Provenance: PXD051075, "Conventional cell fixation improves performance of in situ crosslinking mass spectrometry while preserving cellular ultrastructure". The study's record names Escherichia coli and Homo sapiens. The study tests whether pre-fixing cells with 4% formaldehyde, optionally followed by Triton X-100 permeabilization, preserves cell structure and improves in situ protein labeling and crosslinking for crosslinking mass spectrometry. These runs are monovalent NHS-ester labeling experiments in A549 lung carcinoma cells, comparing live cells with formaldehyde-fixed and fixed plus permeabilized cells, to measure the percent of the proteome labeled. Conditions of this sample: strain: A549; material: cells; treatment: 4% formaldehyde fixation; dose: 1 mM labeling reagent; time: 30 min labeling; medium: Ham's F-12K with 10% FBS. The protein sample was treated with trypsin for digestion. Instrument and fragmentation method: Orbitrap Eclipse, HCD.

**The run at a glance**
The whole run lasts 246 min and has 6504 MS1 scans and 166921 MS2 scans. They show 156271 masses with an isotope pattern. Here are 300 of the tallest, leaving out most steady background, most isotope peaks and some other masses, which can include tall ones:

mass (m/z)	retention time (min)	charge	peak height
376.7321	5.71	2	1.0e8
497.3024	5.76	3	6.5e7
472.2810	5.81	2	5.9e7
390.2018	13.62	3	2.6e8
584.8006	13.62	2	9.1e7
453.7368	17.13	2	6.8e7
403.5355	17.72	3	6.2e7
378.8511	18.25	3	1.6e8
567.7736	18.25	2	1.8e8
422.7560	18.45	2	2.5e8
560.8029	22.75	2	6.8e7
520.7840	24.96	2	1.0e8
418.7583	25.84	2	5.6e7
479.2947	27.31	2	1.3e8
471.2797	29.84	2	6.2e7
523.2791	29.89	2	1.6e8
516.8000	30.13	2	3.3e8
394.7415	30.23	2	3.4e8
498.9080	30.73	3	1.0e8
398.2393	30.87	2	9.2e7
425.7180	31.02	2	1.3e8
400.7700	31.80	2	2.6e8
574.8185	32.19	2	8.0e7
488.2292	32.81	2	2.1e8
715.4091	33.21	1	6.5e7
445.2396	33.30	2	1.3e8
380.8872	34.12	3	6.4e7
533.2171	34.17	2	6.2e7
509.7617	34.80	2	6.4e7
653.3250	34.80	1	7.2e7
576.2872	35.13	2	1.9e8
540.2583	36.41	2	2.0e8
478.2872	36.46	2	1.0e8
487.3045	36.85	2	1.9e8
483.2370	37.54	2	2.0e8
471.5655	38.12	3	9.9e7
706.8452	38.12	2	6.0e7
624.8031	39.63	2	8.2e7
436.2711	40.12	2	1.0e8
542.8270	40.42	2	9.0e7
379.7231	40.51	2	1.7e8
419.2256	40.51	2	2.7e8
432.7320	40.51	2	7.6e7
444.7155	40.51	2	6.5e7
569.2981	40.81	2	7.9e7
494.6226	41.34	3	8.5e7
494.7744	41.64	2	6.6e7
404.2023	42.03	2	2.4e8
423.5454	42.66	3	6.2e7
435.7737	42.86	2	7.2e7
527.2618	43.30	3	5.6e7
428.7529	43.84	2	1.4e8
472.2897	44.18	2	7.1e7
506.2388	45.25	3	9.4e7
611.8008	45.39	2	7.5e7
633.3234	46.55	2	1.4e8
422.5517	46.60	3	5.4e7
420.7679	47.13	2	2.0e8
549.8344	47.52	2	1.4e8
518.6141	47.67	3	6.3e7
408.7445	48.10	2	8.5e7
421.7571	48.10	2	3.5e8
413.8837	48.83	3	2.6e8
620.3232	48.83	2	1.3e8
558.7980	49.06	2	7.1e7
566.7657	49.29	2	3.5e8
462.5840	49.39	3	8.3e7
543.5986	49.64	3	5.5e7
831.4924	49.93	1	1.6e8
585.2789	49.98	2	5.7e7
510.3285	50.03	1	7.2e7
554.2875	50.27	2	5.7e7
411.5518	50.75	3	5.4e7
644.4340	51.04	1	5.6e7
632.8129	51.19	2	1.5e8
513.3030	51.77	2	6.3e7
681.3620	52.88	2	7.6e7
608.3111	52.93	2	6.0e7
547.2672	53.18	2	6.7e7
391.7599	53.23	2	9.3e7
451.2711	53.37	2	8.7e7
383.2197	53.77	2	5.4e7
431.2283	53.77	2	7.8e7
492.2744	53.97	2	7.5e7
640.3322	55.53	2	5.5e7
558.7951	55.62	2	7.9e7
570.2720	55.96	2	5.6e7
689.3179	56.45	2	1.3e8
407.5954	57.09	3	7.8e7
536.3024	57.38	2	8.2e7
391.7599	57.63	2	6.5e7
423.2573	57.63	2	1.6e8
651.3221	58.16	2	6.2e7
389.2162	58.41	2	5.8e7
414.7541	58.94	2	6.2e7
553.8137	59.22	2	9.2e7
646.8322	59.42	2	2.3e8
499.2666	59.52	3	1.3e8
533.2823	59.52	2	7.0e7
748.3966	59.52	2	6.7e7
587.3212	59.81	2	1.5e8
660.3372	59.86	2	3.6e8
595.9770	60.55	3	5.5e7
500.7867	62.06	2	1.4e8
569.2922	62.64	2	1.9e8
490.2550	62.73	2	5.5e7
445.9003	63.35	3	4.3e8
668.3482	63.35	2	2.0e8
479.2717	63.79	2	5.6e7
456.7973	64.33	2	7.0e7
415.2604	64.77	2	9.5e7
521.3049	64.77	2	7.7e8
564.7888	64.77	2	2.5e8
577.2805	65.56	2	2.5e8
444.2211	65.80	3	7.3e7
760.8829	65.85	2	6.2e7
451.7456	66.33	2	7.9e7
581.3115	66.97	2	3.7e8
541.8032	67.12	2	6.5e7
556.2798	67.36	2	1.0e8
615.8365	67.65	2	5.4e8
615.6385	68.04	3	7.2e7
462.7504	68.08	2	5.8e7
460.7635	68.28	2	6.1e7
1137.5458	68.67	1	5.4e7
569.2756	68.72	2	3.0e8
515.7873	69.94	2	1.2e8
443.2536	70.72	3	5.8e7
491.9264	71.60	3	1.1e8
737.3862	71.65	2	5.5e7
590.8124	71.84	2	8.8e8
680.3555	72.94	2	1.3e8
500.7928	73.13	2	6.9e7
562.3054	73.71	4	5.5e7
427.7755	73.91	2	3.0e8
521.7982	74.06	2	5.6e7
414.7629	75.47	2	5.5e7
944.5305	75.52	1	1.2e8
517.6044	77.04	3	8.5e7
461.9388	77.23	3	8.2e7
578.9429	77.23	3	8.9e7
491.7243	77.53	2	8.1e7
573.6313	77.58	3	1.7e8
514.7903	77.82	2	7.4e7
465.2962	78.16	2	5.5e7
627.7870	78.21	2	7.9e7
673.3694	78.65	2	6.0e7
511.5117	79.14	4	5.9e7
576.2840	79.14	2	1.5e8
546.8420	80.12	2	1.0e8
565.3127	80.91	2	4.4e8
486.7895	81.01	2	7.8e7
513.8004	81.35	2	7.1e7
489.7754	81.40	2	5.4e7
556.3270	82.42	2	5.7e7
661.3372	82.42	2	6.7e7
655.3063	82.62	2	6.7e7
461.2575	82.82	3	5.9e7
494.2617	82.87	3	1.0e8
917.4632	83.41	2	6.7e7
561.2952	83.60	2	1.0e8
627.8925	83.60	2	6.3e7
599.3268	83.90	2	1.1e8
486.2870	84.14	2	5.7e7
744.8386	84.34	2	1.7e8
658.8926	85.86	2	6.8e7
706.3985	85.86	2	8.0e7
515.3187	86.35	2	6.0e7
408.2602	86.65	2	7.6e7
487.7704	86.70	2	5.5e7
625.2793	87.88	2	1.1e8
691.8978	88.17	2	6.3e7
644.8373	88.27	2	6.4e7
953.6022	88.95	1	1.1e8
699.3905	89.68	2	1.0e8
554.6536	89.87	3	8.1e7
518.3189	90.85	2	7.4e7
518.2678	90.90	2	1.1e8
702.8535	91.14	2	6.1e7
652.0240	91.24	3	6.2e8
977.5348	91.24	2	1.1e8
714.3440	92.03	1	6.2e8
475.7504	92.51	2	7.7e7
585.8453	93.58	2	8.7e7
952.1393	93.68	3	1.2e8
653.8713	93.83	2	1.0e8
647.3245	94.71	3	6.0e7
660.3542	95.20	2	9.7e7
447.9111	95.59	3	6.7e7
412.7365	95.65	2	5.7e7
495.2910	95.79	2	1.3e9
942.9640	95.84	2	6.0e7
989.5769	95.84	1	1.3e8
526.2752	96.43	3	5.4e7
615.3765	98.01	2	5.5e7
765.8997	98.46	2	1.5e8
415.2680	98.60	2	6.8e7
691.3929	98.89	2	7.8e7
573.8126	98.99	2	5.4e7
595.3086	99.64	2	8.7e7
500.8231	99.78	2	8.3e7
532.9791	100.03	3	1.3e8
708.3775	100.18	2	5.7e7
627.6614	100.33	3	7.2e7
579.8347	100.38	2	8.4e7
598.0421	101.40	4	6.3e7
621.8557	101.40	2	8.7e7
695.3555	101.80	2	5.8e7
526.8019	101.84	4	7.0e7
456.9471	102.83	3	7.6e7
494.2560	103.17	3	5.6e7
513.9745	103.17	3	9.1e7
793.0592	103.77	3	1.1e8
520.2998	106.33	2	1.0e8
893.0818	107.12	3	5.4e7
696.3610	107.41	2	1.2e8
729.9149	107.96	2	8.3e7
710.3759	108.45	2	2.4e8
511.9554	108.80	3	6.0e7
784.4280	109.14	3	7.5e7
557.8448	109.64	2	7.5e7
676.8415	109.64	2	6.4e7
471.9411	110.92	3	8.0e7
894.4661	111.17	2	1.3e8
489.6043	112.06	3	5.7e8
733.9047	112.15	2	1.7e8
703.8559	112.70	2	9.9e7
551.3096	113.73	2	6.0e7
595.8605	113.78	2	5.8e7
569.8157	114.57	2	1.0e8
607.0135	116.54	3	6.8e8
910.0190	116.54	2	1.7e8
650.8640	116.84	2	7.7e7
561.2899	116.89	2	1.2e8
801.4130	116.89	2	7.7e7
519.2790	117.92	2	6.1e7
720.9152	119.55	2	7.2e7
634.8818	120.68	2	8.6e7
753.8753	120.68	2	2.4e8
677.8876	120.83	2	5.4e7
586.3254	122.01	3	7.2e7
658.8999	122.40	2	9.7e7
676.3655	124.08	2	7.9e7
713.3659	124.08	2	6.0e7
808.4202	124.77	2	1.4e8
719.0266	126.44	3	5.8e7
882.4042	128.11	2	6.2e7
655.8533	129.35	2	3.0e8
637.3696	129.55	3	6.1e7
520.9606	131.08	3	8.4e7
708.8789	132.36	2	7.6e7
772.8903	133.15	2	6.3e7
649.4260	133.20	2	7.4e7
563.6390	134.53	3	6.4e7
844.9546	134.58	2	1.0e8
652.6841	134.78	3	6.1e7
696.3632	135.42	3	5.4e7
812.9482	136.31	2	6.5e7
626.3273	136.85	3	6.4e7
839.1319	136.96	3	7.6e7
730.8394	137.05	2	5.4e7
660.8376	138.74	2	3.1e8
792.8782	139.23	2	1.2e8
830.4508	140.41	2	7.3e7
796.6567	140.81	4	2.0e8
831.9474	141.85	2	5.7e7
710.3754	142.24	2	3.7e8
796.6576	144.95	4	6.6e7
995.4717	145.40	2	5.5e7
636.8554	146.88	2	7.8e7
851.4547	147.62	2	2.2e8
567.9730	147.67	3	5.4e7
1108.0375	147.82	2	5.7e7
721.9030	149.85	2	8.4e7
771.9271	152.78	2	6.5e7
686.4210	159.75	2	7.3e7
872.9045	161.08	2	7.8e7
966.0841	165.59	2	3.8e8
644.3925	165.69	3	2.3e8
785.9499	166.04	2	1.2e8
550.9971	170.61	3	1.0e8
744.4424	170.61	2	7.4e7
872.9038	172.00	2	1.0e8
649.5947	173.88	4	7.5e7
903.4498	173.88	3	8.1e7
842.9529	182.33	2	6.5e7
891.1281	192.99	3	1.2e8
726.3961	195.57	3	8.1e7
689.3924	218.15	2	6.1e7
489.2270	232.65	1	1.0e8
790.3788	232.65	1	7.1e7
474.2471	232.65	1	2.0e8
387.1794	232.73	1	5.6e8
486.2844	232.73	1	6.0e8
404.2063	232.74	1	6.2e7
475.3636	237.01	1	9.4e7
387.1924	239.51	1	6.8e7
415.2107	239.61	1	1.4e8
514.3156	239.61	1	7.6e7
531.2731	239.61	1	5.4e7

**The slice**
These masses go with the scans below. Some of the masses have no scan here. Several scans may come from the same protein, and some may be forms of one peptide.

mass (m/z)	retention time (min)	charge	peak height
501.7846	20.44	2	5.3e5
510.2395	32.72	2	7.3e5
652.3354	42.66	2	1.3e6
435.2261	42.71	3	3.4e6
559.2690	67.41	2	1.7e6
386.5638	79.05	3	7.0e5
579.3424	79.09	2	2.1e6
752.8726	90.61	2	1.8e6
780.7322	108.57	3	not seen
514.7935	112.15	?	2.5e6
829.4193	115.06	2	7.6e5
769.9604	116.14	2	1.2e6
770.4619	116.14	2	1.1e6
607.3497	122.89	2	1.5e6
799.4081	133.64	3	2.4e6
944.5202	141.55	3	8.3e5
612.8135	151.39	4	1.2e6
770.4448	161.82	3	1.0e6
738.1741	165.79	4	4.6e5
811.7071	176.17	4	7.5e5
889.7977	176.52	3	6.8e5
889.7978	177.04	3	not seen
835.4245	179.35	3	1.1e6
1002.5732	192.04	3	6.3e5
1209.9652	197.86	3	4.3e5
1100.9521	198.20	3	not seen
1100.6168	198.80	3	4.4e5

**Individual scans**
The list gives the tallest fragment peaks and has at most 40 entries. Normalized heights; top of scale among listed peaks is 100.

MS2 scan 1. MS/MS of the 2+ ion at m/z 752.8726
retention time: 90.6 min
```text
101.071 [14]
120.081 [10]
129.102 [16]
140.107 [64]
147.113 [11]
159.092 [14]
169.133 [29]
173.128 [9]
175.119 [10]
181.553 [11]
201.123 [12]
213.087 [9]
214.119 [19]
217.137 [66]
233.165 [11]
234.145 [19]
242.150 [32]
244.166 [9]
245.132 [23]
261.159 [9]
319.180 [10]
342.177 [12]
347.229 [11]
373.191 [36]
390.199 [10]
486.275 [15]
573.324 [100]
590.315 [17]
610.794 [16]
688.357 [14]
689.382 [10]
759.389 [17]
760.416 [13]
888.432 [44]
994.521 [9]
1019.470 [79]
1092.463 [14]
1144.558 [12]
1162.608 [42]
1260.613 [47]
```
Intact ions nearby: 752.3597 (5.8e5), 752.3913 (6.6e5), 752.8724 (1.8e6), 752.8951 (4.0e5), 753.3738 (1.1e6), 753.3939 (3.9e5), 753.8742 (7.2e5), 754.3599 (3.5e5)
Peaks accounted for: y1 = 147.113, y2 = 234.145, y3 = 347.229, y5 = 573.324, y6 = 688.357, y7 = 759.389, y8 = 888.432, y9 = 1019.470, y11 = 1260.613, b2 = 245.132, b4 = 486.275, y1-18 = 129.102, a2 = 217.137, internal LS-28 = 173.128, internal LS = 201.123, internal DP = 213.087, internal GK[Propionyl] = 242.150, internal MGK[Propionyl] = 373.191
Candidates: {"IMGK[Propionyl]MEADPELSK": "90%"}
Source protein: U5 small nuclear ribonucleoprotein 200 kDa helicase (SNRNP200, O75643)

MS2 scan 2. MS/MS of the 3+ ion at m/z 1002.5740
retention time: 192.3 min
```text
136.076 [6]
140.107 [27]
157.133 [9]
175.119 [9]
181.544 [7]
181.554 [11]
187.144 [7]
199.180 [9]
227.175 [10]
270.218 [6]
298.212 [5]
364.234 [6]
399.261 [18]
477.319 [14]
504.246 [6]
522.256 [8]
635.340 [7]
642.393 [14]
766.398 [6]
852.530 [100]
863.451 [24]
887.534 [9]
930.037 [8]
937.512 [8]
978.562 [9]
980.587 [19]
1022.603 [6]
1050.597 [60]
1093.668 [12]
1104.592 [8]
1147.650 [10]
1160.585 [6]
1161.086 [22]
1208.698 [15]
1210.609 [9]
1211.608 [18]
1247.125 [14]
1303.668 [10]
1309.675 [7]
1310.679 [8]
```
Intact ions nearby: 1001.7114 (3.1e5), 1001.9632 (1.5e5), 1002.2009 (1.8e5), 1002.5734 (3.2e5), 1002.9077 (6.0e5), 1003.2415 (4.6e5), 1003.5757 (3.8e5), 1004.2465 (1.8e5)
Peaks accounted for: y1 = 175.119, y6 = 642.393, y8 = 852.530, y9 = 980.587, y10 = 1093.668, y11 = 1208.698, y17^2 = 930.037, y18^2 = 978.562, b3 = 364.234, b4 = 477.319, b7 = 887.534, b8 = 1050.597, b9 = 1147.650, a8 = 1022.603, internal LI-28 = 199.180, internal LI = 227.175, internal PPPTE = 522.256, internal PPPTEL = 635.340, imm(Y) = 136.076
Candidates: {"HLILPEK[Propionyl]YPPPTELLDLQPLPVSALR": "40%"}
Source protein: U5 small nuclear ribonucleoprotein 200 kDa helicase (SNRNP200, O75643), if the peptide is right

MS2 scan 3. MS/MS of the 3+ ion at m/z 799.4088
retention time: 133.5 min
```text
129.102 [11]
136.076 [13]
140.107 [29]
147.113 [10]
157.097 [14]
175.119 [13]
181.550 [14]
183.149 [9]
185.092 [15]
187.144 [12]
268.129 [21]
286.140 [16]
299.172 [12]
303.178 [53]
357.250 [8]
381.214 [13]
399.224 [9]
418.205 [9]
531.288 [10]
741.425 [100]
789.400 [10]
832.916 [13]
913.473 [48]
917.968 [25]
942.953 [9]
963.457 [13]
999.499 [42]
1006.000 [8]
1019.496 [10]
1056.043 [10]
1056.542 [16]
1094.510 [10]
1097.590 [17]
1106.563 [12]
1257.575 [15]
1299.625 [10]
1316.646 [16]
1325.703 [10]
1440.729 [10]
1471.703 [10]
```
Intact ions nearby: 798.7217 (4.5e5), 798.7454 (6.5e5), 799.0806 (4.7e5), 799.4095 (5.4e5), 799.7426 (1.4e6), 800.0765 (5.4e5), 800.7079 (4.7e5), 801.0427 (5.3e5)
Peaks accounted for: y1 = 175.119, y2 = 303.178, y3 = 418.205, y4 = 531.288, y6 = 741.425, y8 = 913.473, y9 = 1097.590, y11 = 1325.703, y12 = 1440.729, y13^2 = 789.400, y14^2 = 832.916, y16^2 = 917.968, y17^2 = 999.499, y18^2 = 1056.043, y19^2 = 1106.563, b2 = 185.092, b3 = 286.140, b4 = 399.224, b12 = 1299.625, b3-18 = 268.129, b4-18 = 381.214, a2 = 157.097, imm(Y) = 136.076, y18^2 M+1 = 1056.542
Candidates: {"SPTLYGISHDDLK[Propionyl]GDPLLDQR": "90%"}
Source protein: U5 small nuclear ribonucleoprotein 200 kDa helicase (SNRNP200, O75643)

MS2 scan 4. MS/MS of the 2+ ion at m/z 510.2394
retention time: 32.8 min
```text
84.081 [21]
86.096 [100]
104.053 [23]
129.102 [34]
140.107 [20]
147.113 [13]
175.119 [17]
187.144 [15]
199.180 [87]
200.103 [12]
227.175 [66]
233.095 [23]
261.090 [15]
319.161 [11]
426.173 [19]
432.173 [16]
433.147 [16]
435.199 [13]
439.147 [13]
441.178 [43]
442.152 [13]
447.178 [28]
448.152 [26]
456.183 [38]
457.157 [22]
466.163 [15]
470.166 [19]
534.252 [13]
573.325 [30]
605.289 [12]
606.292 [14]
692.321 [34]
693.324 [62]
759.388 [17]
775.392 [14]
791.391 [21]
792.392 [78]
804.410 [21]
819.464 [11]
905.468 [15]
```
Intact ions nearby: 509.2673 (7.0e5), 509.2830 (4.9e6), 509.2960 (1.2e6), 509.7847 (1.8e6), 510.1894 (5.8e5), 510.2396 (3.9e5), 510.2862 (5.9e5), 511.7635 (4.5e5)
Compared with scan 1, this peptide measures about 485.27 Da lighter. Shared peaks include scan 1's y1, y5 and y7.
Peaks accounted for: y1 = 147.113, y5 = 573.325, y7 = 759.388, b2 = 261.090, y1-18 = 129.102, a2 = 233.095, imm(K-17) = 84.081, imm(L/I) = 86.096, imm(M) = 104.053
Candidates: {"MEADPELSK": "90%"}
Source protein: U5 small nuclear ribonucleoprotein 200 kDa helicase (SNRNP200, O75643)

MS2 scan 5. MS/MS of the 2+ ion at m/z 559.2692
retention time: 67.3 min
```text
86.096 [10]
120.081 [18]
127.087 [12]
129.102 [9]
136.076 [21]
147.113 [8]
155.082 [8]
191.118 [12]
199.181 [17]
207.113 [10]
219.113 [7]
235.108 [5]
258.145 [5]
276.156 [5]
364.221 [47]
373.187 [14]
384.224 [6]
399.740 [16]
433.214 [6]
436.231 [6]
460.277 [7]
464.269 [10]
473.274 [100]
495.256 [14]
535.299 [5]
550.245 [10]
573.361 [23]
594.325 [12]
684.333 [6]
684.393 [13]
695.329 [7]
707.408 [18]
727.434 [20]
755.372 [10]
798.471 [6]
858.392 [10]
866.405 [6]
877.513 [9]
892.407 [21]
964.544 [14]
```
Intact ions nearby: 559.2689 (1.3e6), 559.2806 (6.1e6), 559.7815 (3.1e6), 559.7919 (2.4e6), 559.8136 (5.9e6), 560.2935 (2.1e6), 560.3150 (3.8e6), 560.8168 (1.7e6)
Peaks accounted for: y1 = 147.113, y6 = 684.333, y7 = 755.372, b2 = 235.108, y1-18 = 129.102, y8-17 = 866.405, y8-18^2 = 433.214, a2 = 207.113, imm(F) = 120.081, imm(Y) = 136.076
Candidates: {"YAQAGFEGFK": "90%"}
Source protein: U5 small nuclear ribonucleoprotein 200 kDa helicase (SNRNP200, O75643)
Likely also present: GPSGLLVYQGK (2+), giving b2 = 155.082, y4 = 495.256, y5 = 594.325, y6 = 707.408, y8 = 877.513, y9 = 964.544

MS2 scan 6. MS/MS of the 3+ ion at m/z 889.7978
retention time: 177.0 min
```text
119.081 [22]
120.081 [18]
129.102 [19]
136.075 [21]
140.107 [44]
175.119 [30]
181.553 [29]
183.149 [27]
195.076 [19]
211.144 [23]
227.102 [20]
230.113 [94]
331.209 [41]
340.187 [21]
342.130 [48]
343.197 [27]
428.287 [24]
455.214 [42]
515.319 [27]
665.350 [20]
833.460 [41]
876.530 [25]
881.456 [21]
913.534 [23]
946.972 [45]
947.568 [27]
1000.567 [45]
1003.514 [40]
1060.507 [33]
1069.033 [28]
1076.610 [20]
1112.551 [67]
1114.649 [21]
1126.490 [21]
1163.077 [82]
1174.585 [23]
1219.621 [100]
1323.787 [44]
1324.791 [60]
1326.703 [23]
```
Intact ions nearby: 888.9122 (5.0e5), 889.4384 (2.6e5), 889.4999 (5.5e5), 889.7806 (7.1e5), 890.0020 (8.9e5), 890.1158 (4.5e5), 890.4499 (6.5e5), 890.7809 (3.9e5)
Peaks accounted for: y1 = 175.119, y7 = 876.530, y8 = 947.568, y9 = 1076.610, y11 = 1326.703, b9 = 1060.507, imm(F) = 120.081, imm(Y) = 136.075
Candidates: {"TEISFRPNDPK[Propionyl]SYEAYVLNIVR": "40%"}
Source protein: Sodium/potassium-transporting ATPase subunit beta-1 (ATP1B1, P05026), if the peptide is right

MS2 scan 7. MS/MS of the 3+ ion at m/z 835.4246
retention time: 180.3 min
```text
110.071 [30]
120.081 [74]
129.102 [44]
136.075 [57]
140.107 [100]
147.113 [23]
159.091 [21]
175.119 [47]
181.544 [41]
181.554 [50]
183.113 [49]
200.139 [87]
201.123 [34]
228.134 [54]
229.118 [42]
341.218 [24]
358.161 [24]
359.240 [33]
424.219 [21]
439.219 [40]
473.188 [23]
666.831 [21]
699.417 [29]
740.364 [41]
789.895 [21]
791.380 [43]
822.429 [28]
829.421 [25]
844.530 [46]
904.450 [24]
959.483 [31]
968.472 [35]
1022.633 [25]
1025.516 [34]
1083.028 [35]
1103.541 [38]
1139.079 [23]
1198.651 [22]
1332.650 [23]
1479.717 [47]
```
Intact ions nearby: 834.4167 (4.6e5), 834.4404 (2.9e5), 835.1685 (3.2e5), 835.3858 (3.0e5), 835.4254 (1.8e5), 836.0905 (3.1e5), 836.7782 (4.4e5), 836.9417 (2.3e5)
Peaks accounted for: y1 = 175.119, y2 = 359.240, y6 = 822.429, y7 = 959.483, y9 = 1103.541, y11 = 1332.650, y11^2 = 666.831, y12 = 1479.717, y12^2 = 740.364, y13^2 = 789.895, y16^2 = 968.472, y19^2 = 1139.079, b2 = 228.134, b3 = 341.218, b4-17 = 439.219, a2 = 200.139, precursor-18^3 = 829.421, internal LD-28 = 201.123, internal LD = 229.118, internal DLE = 358.161, internal DLED = 473.188, imm(H) = 110.071, imm(F) = 120.081
Candidates: {"QVLDLEDLVFTQGSHFMANK[Propionyl]R": "85%"}
Source protein: U5 small nuclear ribonucleoprotein 200 kDa helicase (SNRNP200, O75643)

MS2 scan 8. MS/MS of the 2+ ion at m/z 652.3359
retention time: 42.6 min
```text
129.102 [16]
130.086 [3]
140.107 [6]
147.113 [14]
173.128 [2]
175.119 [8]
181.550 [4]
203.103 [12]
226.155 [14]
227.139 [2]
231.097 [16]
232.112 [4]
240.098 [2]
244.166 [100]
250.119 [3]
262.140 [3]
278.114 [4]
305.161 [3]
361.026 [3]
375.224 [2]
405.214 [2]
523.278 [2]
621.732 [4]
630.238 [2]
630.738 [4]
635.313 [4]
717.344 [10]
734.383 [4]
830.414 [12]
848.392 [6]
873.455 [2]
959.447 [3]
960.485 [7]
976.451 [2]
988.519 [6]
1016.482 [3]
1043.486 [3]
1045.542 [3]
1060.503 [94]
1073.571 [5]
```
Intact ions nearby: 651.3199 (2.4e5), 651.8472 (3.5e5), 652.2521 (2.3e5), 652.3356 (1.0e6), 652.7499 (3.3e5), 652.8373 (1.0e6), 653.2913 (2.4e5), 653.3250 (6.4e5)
Peaks accounted for: y1 = 147.113, y2 = 244.166, y7 = 873.455, y8 = 960.485, y9 = 1073.571, b2 = 231.097, b6 = 734.383, b9 = 1060.503, y1-18 = 129.102, y1-17 = 130.086, y2-18 = 226.155, y2-17 = 227.139, b9-17 = 1043.486, a2 = 203.103
Candidates: {"TEISFRPNDPK": "99%"}
Source protein: Sodium/potassium-transporting ATPase subunit beta-1 (ATP1B1, P05026)

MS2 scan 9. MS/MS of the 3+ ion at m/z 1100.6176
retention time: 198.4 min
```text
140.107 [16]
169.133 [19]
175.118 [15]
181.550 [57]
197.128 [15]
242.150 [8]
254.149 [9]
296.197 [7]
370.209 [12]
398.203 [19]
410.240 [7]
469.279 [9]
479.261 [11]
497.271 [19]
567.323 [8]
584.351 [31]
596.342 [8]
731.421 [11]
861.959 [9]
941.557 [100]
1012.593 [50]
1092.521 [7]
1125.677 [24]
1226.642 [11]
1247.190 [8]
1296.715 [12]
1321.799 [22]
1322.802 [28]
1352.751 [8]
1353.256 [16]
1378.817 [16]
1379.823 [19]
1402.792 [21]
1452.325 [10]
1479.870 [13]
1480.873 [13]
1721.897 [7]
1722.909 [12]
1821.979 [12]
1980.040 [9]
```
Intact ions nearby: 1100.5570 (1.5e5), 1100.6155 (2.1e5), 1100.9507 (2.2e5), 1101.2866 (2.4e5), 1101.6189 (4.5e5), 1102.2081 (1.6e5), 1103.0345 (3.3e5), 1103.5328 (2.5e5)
Peaks accounted for: y1 = 175.118, y4 = 584.351, y5 = 731.421, y7 = 941.557, y8 = 1012.593, y9 = 1125.677, y11 = 1321.799, y12 = 1378.817, y13 = 1479.870, y23^2 = 1352.751, b5 = 398.203, b6 = 497.271, b7 = 596.342, b16 = 1721.897, y4-17 = 567.323, b6-18 = 479.261, a5 = 370.209, a6 = 469.279, internal PV-28 = 169.133, internal PV = 197.128, internal QL = 242.150, internal GPV = 254.149, internal PVV = 296.197, internal PQK[Propionyl] = 410.240, y11 M+1 = 1322.802, y23^2 M+1 = 1353.256, y12 M+1 = 1379.823, y13 M+1 = 1480.873, b16 M+1 = 1722.909
Candidates: {"SGGPVVVLVQLEREEEVTGPVIAPLFPQK[Propionyl]R": "40%"}
Source protein: U5 small nuclear ribonucleoprotein 200 kDa helicase (SNRNP200, O75643), if the peptide is right

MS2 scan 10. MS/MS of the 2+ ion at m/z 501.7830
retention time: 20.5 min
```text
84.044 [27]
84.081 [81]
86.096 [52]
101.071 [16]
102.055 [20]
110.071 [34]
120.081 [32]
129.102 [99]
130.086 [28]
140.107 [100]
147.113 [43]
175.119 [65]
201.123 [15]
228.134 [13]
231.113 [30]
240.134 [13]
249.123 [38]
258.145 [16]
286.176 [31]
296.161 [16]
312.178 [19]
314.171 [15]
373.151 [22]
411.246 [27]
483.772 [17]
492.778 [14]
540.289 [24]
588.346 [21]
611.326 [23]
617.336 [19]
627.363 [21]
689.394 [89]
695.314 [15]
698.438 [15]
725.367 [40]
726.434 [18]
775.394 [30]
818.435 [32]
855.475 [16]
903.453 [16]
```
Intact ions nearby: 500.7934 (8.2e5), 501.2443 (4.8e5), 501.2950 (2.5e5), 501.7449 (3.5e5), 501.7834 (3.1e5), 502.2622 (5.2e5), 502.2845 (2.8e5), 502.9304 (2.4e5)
Peaks accounted for: y1 = 175.119, y5 = 588.346, y6 = 689.394, y7 = 818.435, b2 = 314.171, b2-18 = 296.161, a2 = 286.176, precursor-18^2 = 492.778, imm(E-18) = 84.044, imm(E) = 102.055
Candidates: {"K[Propionyl]ETGK[Propionyl]TAR": "75%", "[Propionyl]-KETGK[Propionyl]TAR": "15%"}
Same sequence; the site is what is uncertain.
Source protein: U5 small nuclear ribonucleoprotein 200 kDa helicase (SNRNP200, O75643)

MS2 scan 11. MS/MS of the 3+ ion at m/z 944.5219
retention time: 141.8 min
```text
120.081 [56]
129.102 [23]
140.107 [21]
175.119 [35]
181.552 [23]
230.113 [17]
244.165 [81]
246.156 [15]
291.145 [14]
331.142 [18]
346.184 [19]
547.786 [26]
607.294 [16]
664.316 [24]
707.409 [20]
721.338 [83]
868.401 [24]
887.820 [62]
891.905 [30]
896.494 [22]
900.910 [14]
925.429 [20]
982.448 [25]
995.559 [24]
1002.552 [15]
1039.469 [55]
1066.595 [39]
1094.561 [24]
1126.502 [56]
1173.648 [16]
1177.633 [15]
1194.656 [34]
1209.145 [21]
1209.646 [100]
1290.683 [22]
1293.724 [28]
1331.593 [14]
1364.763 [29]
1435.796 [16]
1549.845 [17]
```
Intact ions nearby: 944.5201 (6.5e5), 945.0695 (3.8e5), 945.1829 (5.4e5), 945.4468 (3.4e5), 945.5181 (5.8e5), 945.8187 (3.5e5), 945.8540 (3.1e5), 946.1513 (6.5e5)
Peaks accounted for: nothing assigned
Candidates: not identified

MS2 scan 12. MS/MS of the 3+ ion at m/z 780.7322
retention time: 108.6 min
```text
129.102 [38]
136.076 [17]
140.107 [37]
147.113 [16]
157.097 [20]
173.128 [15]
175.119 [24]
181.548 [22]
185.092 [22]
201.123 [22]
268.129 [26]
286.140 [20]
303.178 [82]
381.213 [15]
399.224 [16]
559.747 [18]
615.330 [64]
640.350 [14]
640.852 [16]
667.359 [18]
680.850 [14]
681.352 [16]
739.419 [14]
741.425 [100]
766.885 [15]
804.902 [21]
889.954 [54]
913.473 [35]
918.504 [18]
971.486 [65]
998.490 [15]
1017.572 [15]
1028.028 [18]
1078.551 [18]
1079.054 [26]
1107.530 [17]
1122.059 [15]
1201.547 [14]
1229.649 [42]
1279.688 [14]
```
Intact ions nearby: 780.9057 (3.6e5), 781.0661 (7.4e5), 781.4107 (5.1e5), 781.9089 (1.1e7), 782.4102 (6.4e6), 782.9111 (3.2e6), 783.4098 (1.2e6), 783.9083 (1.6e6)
Against scan 3, this peptide measures about 56.03 Da lighter. Shared peaks include that scan's b2, b3, b4, y1, y2, y6 and y8. Moved by the same mass, divided by the ion's charge: scan 3's y14^2 to 804.902, y16^2 to 889.954, y17^2 to 971.486, y18^2 to 1028.028, y19^2 to 1078.551.
Peaks accounted for: y1 = 175.119, y2 = 303.178, y6 = 741.425, y8 = 913.473, y14^2 = 804.902, y16^2 = 889.954, y17^2 = 971.486, y18^2 = 1028.028, y19^2 = 1078.551, b2 = 185.092, b3 = 286.140, b4 = 399.224, b3-18 = 268.129, b4-18 = 381.213, a2 = 157.097, internal IS-28 = 173.128, internal IS = 201.123, imm(Y) = 136.076, y19^2 M+1 = 1079.054
Candidates: {"SPTLYGISHDDLKGDPLLDQR": "90%"}
Source protein: U5 small nuclear ribonucleoprotein 200 kDa helicase (SNRNP200, O75643)

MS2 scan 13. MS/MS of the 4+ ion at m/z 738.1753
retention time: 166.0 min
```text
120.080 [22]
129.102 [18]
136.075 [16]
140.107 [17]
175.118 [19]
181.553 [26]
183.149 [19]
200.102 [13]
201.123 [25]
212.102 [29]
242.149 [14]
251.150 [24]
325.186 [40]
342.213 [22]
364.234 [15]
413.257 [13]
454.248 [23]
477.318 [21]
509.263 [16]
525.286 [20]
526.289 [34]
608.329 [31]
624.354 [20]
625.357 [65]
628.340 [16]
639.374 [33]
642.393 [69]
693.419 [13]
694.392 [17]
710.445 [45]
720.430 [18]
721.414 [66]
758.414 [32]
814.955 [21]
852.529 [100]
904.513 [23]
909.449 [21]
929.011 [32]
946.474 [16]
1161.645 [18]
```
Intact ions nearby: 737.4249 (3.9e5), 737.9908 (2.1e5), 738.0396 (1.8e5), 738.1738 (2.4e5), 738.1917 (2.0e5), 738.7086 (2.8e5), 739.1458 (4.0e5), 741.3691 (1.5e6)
Peaks accounted for: y1 = 175.118, y6 = 642.393, y8 = 852.529, b2 = 251.150, b3 = 364.234, b4 = 477.318, b13^2 = 758.414, b14^2 = 814.955, b16^2 = 929.011, y3-17 = 342.213, imm(Y) = 136.075
Candidates: {"HLILPEKYPPPTELLDLQPLPVSALR": "90%"}
Source protein: U5 small nuclear ribonucleoprotein 200 kDa helicase (SNRNP200, O75643)

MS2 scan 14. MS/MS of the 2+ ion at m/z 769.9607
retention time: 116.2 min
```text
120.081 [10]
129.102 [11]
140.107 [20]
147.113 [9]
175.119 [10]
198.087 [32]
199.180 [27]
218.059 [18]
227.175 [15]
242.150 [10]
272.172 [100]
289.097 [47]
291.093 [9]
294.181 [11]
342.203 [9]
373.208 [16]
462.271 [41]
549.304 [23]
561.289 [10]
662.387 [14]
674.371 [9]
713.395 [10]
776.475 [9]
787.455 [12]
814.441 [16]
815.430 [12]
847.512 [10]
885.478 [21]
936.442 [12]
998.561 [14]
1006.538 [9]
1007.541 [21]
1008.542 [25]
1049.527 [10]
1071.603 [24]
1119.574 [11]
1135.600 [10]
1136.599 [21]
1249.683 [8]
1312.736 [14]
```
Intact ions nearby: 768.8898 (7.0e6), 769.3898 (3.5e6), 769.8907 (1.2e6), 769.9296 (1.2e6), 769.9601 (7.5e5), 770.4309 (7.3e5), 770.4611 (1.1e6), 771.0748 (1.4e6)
Peaks accounted for: y1 = 147.113, y3 = 373.208, y5 = 561.289, y6 = 674.371, y7 = 787.455, y10 = 1071.603, y12 = 1312.736, b2 = 227.175, y1-18 = 129.102, a2 = 199.180
Candidates: {"LLGK[Propionyl]GNIIISTPEK": "90%"}
Source protein: U5 small nuclear ribonucleoprotein 200 kDa helicase (SNRNP200, O75643)

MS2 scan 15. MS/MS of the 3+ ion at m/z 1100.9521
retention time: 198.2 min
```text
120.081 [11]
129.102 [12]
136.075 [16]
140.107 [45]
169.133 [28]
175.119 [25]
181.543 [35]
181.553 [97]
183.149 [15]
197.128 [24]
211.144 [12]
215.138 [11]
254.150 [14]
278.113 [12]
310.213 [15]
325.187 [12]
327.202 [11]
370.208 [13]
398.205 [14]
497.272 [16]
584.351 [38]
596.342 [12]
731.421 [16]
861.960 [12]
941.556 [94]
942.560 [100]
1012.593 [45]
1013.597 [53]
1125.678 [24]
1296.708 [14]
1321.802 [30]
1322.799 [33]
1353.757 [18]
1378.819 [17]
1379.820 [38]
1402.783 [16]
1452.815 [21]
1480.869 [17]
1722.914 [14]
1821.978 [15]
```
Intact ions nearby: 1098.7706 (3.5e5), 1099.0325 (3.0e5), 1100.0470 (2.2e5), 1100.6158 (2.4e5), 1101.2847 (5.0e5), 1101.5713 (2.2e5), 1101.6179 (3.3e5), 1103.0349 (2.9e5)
Peaks accounted for: y1 = 175.119, y4 = 584.351, y5 = 731.421, y7 = 941.556, y8 = 1012.593, y9 = 1125.678, y11 = 1321.802, y12 = 1378.819, y22^2 = 1296.708, y24^2 = 1402.783, b5 = 398.205, b6 = 497.272, b7 = 596.342, b16 = 1722.914, b16^2 = 861.960, b17 = 1821.978, a5 = 370.208, internal GPV = 254.150, internal PVI = 310.213, imm(F) = 120.081, y7 M+1 = 942.560, y8 M+1 = 1013.597, y11 M+1 = 1322.799
Candidates: {"SGGPVVVLVQ[Deamidated]LEREEEVTGPVIAPLFPQK[Propionyl]R": "35%"}
Source protein: U5 small nuclear ribonucleoprotein 200 kDa helicase (SNRNP200, O75643), if the peptide is right

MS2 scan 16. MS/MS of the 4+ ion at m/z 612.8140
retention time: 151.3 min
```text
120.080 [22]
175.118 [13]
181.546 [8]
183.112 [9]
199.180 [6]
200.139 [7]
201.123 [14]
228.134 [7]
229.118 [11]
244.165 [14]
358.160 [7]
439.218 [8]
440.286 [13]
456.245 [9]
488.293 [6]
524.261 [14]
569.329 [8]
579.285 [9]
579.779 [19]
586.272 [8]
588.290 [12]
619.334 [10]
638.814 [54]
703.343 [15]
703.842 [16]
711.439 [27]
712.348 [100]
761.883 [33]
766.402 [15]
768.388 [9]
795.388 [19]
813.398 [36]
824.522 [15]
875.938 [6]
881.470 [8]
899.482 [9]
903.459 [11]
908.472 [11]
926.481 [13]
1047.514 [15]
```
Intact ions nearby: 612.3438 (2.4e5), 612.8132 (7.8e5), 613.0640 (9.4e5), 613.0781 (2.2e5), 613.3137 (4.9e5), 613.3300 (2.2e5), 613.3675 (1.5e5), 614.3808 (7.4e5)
Compared with scan 7, the neutral mass is about 56.03 Da lighter. Recurring here: scan 7's b2 and y1. Moved by the same mass, divided by the ion's charge: that scan's y6 to 766.402, y7 to 903.459, y9 to 1047.514, y11^2 to 638.814, y12^2 to 712.348.
Peaks accounted for: y1 = 175.118, y4 = 488.293, y5 = 619.334, y6 = 766.402, y7 = 903.459, y9 = 1047.514, y9^2 = 524.261, y10^2 = 588.290, y11^2 = 638.814, y12^2 = 712.348, y13^2 = 761.883, y15^2 = 875.938, y18^3 = 703.343, b2 = 228.134, b4 = 456.245, b5 = 569.329, b7 = 813.398, b8 = 926.481, y10-18^2 = 579.285, y10-17^2 = 579.779, b4-17 = 439.218, b7-18 = 795.388, b8-18 = 908.472, a2 = 200.139, internal LD-28 = 201.123, internal LD = 229.118, internal DLE = 358.160, imm(F) = 120.080
Candidates: {"QVLDLEDLVFTQGSHFMANKR": "99%"}
Source protein: U5 small nuclear ribonucleoprotein 200 kDa helicase (SNRNP200, O75643)

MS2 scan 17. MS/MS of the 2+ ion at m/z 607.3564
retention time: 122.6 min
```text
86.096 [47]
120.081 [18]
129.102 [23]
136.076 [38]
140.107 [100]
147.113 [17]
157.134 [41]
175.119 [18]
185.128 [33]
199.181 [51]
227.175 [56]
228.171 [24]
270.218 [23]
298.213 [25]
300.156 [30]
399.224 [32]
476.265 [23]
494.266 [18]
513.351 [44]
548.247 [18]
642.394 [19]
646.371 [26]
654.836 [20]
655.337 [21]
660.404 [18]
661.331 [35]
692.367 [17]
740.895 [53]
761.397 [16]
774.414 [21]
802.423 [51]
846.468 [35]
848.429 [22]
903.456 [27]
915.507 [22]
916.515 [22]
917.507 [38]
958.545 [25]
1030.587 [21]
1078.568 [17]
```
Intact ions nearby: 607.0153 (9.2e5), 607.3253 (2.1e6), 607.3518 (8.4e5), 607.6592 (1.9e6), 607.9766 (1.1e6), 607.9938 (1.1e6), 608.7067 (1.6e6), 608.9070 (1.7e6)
Peaks accounted for: y1 = 147.113, y8 = 958.545, b5^2 = 300.156, y1-18 = 129.102, a1 = 157.134, a2 = 228.171, imm(L/I) = 86.096
Candidates: {"K[Propionyl]ADEVLEILK": "35%"}
Source protein: U5 small nuclear ribonucleoprotein 200 kDa helicase (SNRNP200, O75643), if the peptide is right

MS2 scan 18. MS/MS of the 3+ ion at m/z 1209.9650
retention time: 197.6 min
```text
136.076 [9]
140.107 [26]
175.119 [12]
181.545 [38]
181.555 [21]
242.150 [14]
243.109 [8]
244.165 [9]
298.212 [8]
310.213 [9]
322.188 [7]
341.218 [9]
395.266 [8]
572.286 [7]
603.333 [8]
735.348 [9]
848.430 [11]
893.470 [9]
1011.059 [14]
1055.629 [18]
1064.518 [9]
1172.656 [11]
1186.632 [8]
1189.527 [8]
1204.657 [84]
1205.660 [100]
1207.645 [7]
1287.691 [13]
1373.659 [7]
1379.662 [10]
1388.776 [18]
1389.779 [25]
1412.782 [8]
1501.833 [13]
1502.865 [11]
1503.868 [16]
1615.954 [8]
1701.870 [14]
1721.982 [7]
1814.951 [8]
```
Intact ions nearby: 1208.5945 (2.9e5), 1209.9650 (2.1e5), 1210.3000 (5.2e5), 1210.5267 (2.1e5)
Peaks accounted for: y1 = 175.119, y2 = 322.188, y7 = 893.470, y10 = 1204.657, y11 = 1389.779, y12 = 1502.865, y13 = 1615.954, y16^2 = 1011.059, b5 = 572.286, b6 = 735.348, b7 = 848.430, y10-18 = 1186.632, a3 = 244.165, imm(Y) = 136.076, y10 M+1 = 1205.660, y12 M+1 = 1503.868
Candidates: {"IASHYYITNDTVQTYNQLLK[Carbamidomethyl]PTLSEIELFR": "40%"}
Source protein: U5 small nuclear ribonucleoprotein 200 kDa helicase (SNRNP200, O75643), if the peptide is right

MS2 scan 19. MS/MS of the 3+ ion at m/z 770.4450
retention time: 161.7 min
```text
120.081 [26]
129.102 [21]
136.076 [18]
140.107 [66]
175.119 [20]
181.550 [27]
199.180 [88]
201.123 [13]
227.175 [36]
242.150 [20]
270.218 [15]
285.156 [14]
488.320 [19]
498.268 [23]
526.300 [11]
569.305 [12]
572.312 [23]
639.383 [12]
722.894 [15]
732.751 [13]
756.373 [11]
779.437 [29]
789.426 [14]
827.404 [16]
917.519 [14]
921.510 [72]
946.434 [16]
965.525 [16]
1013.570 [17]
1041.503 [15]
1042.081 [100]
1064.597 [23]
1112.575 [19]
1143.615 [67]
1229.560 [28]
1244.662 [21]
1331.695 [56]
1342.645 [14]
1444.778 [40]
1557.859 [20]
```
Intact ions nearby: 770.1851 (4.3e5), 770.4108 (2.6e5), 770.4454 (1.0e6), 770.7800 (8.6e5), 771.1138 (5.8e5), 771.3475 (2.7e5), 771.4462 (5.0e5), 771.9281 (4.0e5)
Against scan 14, the neutral mass is about 770.41 Da heavier. The peaks in common include scan 14's b2. Moved by the same mass: that scan's y1 to 917.519 (y7 here), y3 to 1143.615 (y9 here), y5 to 1331.695 (y11 here), y6 to 1444.778 (y12 here), y7 to 1557.859 (y13 here).
Peaks accounted for: y1 = 175.119, y4 = 488.320, y6 = 789.426, y7 = 917.519, y9 = 1143.615, y9^2 = 572.312, y10 = 1244.662, y11 = 1331.695, y12 = 1444.778, y12^2 = 722.894, y13 = 1557.859, y13^2 = 779.437, y16^2 = 921.510, y17^2 = 1013.570, y18^2 = 1042.081, y19^3 = 732.751, b2 = 227.175, b6 = 639.383, a2 = 199.180, internal IS = 201.123, internal GK[Propionyl] = 242.150, internal GNI = 285.156
Candidates: {"LLGK[Propionyl]GNIIISTPEKWDILSR": "90%"}
Source protein: U5 small nuclear ribonucleoprotein 200 kDa helicase (SNRNP200, O75643)

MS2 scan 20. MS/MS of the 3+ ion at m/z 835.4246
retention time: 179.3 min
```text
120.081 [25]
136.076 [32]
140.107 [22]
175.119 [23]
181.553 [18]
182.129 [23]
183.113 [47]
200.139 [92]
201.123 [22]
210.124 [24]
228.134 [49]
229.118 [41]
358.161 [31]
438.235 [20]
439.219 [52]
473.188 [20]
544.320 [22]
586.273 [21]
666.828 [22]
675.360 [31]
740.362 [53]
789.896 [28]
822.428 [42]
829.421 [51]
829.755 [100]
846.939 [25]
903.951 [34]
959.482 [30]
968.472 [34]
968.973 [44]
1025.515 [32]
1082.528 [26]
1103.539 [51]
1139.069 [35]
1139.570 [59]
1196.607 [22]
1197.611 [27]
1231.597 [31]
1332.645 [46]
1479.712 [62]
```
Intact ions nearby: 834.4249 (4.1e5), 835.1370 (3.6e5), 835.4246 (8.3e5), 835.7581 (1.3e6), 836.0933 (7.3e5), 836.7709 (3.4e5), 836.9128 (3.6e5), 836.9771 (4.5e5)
Same precursor as scan 7. Shared peaks include scan 7's y9, y11, y11^2, y12, y12^2, y13^2, y16^2 and y19^2.
Peaks accounted for: y1 = 175.119, y4 = 544.320, y5 = 675.360, y6 = 822.428, y7 = 959.482, y9 = 1103.539, y10 = 1231.597, y11 = 1332.645, y11^2 = 666.828, y12 = 1479.712, y12^2 = 740.362, y13^2 = 789.896, y15^2 = 903.951, y16^2 = 968.472, y18^2 = 1082.528, y19^2 = 1139.069, b2 = 228.134, b2-18 = 210.124, b4-18 = 438.235, b4-17 = 439.219, a2 = 200.139, precursor-18^3 = 829.421, precursor-17^3 = 829.755, internal LD-28 = 201.123, internal LD = 229.118, internal DLE = 358.161, internal DLED = 473.188, imm(F) = 120.081, y16^2 M+1 = 968.973, y19^2 M+1 = 1139.570
Candidates: {"QVLDLEDLVFTQGSHFMANK[Propionyl]R": "85%"}
Source protein: U5 small nuclear ribonucleoprotein 200 kDa helicase (SNRNP200, O75643)

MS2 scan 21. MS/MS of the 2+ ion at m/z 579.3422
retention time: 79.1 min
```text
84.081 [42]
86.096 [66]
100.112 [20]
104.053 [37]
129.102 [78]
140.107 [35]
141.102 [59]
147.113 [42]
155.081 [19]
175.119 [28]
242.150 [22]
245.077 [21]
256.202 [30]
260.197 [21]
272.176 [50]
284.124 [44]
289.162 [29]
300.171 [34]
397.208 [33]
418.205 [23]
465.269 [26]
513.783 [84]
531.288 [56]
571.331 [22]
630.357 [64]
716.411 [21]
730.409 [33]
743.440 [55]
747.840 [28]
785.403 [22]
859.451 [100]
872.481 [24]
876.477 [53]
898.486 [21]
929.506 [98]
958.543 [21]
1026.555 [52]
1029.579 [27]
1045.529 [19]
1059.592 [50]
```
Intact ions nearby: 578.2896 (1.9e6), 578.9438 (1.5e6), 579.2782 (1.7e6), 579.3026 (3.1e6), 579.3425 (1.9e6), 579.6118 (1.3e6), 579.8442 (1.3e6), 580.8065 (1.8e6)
Peaks accounted for: y1 = 147.113, y2 = 260.197, y8 = 958.543, y9 = 1029.579, b7 = 785.403, b8 = 898.486, y1-18 = 129.102, imm(K-17) = 84.081, imm(L/I) = 86.096
Candidates: {"KADEVLEILK": "90%"}
Source protein: U5 small nuclear ribonucleoprotein 200 kDa helicase (SNRNP200, O75643)

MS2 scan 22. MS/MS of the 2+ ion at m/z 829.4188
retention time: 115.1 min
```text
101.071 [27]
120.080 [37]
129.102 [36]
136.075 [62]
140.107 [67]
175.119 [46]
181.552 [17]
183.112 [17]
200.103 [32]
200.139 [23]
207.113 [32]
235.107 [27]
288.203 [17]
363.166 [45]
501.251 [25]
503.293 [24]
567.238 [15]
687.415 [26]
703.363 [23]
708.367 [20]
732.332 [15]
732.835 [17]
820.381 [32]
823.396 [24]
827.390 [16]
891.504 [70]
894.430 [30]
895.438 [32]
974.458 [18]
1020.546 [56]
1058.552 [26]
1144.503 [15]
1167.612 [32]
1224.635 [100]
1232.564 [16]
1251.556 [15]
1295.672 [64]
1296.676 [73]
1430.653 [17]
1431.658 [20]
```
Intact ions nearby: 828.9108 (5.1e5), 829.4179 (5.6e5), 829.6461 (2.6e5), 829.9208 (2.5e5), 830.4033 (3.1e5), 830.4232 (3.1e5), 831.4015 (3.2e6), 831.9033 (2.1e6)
Against scan 5, this peptide measures about 540.30 Da heavier. The peaks in common include that scan's b2. Moved by the same mass: scan 5's y1 to 687.415 (y5 here), y6 to 1224.635 (y10 here), y7 to 1295.672 (y11 here).
Peaks accounted for: y1 = 175.119, y4 = 503.293, y5 = 687.415, y7 = 891.504, y8 = 1020.546, y9 = 1167.612, y10 = 1224.635, y11 = 1295.672, b2 = 235.107, b3 = 363.166, y12-18^2 = 703.363, a2 = 207.113, internal AQ = 200.103, imm(Q) = 101.071, imm(F) = 120.080, imm(Y) = 136.075, y11 M+1 = 1296.676
Candidates: {"YAQAGFEGFK[Propionyl]TLNR": "90%"}
Source protein: U5 small nuclear ribonucleoprotein 200 kDa helicase (SNRNP200, O75643)

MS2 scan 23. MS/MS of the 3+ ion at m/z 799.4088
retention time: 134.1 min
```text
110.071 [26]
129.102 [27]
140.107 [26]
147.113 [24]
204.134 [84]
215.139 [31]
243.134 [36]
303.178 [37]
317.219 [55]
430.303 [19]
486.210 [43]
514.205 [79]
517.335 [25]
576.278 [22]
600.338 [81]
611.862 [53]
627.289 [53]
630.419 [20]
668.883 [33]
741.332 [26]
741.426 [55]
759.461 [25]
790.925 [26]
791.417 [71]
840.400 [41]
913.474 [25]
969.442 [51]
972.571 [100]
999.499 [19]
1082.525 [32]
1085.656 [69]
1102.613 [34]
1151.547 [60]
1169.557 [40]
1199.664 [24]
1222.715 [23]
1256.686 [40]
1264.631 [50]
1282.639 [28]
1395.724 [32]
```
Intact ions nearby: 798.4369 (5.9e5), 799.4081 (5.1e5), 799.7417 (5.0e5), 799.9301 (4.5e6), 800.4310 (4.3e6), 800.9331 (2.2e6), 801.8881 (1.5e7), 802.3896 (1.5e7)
Peaks accounted for: y2 = 303.178, y6 = 741.426, y8 = 913.474, y17^2 = 999.499, imm(H) = 110.071
Candidates: {"SPTLYGISHDDLK[Propionyl]GDPLLDQR": "35%"}
Source protein: U5 small nuclear ribonucleoprotein 200 kDa helicase (SNRNP200, O75643), if the peptide is right

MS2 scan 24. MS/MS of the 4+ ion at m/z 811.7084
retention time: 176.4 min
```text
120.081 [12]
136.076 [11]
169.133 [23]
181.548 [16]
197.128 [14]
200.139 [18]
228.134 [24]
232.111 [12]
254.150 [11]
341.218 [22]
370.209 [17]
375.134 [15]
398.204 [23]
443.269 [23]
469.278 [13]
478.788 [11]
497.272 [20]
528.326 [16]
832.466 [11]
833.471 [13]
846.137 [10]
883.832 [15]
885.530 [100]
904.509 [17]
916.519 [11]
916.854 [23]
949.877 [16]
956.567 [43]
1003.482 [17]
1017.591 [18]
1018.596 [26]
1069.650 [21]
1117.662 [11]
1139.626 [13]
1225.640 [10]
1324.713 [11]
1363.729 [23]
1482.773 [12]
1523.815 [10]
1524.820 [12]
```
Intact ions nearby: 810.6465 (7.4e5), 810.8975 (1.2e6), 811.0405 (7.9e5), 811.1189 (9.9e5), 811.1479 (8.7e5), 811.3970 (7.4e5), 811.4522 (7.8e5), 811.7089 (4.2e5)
Peaks accounted for: y4 = 528.326, y7 = 885.530, y7^2 = 443.269, y8 = 956.567, y8^2 = 478.788, y9 = 1069.650, y24^3 = 916.519, b5 = 398.204, b6 = 497.272, a5 = 370.209, a6 = 469.278, internal GPV = 254.150, internal LVQ = 341.218, imm(F) = 120.081, y24^3 M+1 = 916.854
Candidates: {"SGGPVVVLVQLEREEEVTGPVIAPLFPQKR": "60%"}
Source protein: U5 small nuclear ribonucleoprotein 200 kDa helicase (SNRNP200, O75643), if the peptide is right

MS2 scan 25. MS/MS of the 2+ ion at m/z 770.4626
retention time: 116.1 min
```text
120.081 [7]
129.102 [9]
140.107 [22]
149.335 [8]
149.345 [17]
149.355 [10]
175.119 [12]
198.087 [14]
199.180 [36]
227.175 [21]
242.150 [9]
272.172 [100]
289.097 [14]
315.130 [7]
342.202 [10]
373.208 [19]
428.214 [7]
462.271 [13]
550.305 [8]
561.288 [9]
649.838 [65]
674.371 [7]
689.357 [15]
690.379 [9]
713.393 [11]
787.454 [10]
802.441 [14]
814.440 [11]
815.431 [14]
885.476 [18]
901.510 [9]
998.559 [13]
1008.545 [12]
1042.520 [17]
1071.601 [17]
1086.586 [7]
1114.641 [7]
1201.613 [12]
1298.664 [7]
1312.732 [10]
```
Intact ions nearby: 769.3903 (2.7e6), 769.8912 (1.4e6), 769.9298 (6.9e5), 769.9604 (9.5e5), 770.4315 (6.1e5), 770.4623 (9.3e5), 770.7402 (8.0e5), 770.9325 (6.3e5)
Peaks accounted for: y3 = 373.208, y5 = 561.288, y6 = 674.371, y7 = 787.454, y10 = 1071.601, y12 = 1312.732, b2 = 227.175, y1-18 = 129.102, a2 = 199.180
Candidates: {"LLGK[Propionyl]GNIIISTPEK picked at isotope +1": "40%"}
Source protein: U5 small nuclear ribonucleoprotein 200 kDa helicase (SNRNP200, O75643), if the peptide is right

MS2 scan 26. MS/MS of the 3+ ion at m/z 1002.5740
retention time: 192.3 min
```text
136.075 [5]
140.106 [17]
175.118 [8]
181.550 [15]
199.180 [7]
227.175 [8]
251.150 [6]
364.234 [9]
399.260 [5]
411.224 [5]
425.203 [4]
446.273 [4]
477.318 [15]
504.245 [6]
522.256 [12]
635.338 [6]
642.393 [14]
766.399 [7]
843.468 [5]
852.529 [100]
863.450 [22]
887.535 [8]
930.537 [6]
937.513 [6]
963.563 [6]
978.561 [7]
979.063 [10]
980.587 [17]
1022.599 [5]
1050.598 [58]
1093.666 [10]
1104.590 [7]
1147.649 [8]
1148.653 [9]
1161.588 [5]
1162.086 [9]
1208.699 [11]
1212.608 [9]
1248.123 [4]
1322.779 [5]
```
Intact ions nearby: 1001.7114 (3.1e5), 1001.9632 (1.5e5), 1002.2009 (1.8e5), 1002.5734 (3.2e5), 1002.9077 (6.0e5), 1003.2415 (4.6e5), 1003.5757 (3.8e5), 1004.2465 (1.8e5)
Relative to scan 13, the neutral mass is about 56.03 Da heavier. Shared peaks include scan 13's b2, b3, b4, y1, y6 and y8.
Peaks accounted for: y1 = 175.118, y4 = 446.273, y6 = 642.393, y8 = 852.529, y9 = 980.587, y10 = 1093.666, y11 = 1208.699, y18^2 = 978.561, b2 = 251.150, b3 = 364.234, b4 = 477.318, b7 = 887.535, b8 = 1050.598, b9 = 1147.649, y9-17 = 963.563, a8 = 1022.599, internal LI-28 = 199.180, internal LI = 227.175, internal PEK[Propionyl] = 411.224, internal PPTE = 425.203, internal PPPTE = 522.256, internal PPPTEL = 635.338, imm(Y) = 136.075, y18^2 M+1 = 979.063, b9 M+1 = 1148.653
Candidates: {"HLILPEK[Propionyl]YPPPTELLDLQPLPVSALR": "90%"}
Source protein: U5 small nuclear ribonucleoprotein 200 kDa helicase (SNRNP200, O75643)

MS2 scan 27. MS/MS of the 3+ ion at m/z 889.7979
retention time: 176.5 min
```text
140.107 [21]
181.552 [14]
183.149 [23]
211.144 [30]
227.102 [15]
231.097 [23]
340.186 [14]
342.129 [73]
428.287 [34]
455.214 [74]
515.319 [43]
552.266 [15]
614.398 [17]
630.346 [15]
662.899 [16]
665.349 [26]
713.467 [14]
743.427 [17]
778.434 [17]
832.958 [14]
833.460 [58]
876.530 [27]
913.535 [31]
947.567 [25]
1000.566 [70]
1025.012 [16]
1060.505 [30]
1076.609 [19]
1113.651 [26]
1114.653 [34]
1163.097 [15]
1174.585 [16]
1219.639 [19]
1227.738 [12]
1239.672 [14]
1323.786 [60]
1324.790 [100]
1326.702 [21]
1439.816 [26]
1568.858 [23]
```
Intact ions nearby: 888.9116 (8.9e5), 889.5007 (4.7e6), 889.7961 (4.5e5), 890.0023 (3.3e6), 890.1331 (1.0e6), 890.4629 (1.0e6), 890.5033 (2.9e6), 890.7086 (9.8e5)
Peaks accounted for: y5 = 614.398, y6 = 713.467, y7 = 876.530, y8 = 947.567, y9 = 1076.609, y10 = 1239.672, y11 = 1326.702, b2 = 231.097, b9 = 1060.505
Candidates: {"TEISFRPNDPK[Propionyl]SYEAYVLNIVR": "40%"}
Source protein: Sodium/potassium-transporting ATPase subunit beta-1 (ATP1B1, P05026), if the peptide is right

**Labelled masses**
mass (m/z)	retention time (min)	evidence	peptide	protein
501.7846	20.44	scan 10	K[Propionyl]ETGK[Propionyl]TAR (site uncertain)	SNRNP200
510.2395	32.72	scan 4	MEADPELSK	SNRNP200
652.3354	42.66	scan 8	TEISFRPNDPK	ATP1B1
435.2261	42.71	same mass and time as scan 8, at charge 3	TEISFRPNDPK	ATP1B1
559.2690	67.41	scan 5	YAQAGFEGFK	SNRNP200
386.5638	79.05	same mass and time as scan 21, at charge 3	KADEVLEILK	SNRNP200
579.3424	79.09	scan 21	KADEVLEILK	SNRNP200
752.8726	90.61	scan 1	IMGK[Propionyl]MEADPELSK	SNRNP200
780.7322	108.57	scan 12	SPTLYGISHDDLKGDPLLDQR	SNRNP200
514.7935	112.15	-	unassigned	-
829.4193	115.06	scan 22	YAQAGFEGFK[Propionyl]TLNR	SNRNP200
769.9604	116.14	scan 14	LLGK[Propionyl]GNIIISTPEK	SNRNP200
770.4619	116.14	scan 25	LLGK[Propionyl]GNIIISTPEK picked at isotope +1 (only a guess)	SNRNP200, if the peptide is right
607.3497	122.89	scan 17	K[Propionyl]ADEVLEILK (only a guess)	SNRNP200, if the peptide is right
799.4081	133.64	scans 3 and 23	SPTLYGISHDDLK[Propionyl]GDPLLDQR	SNRNP200
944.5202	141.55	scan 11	unassigned	-
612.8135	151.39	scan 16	QVLDLEDLVFTQGSHFMANKR	SNRNP200
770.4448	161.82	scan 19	LLGK[Propionyl]GNIIISTPEKWDILSR	SNRNP200
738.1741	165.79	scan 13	HLILPEKYPPPTELLDLQPLPVSALR	SNRNP200
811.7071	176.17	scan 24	SGGPVVVLVQLEREEEVTGPVIAPLFPQKR (uncertain)	SNRNP200, if the peptide is right
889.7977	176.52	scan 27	TEISFRPNDPK[Propionyl]SYEAYVLNIVR (only a guess)	ATP1B1, if the peptide is right
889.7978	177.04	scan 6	TEISFRPNDPK[Propionyl]SYEAYVLNIVR (only a guess)	ATP1B1, if the peptide is right
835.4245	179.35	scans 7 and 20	QVLDLEDLVFTQGSHFMANK[Propionyl]R	SNRNP200
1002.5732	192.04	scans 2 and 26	HLILPEK[Propionyl]YPPPTELLDLQPLPVSALR	SNRNP200
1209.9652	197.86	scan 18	IASHYYITNDTVQTYNQLLK[Carbamidomethyl]PTLSEIELFR (only a guess)	SNRNP200, if the peptide is right
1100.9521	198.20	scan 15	SGGPVVVLVQ[Deamidated]LEREEEVTGPVIAPLFPQK[Propionyl]R (only a guess)	SNRNP200, if the peptide is right
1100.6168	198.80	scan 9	SGGPVVVLVQLEREEEVTGPVIAPLFPQK[Propionyl]R (only a guess)	SNRNP200, if the peptide is right

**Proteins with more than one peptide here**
- Scans 1, 3, 4, 5, 7, 10, 12, 13, 14, 16, 19, 20, 21, 22 and 26: 11 peptides of U5 small nuclear ribonucleoprotein 200 kDa helicase (SNRNP200, O75643). These scans cover residues 285-294, 346-358, 407-427, 470-483, 729-736, 932-952, 1288-1313 and 1418-1437 of its 2136 residues. Scans 2, 9, 15, 17, 18, 23, 24 and 25 may belong here too.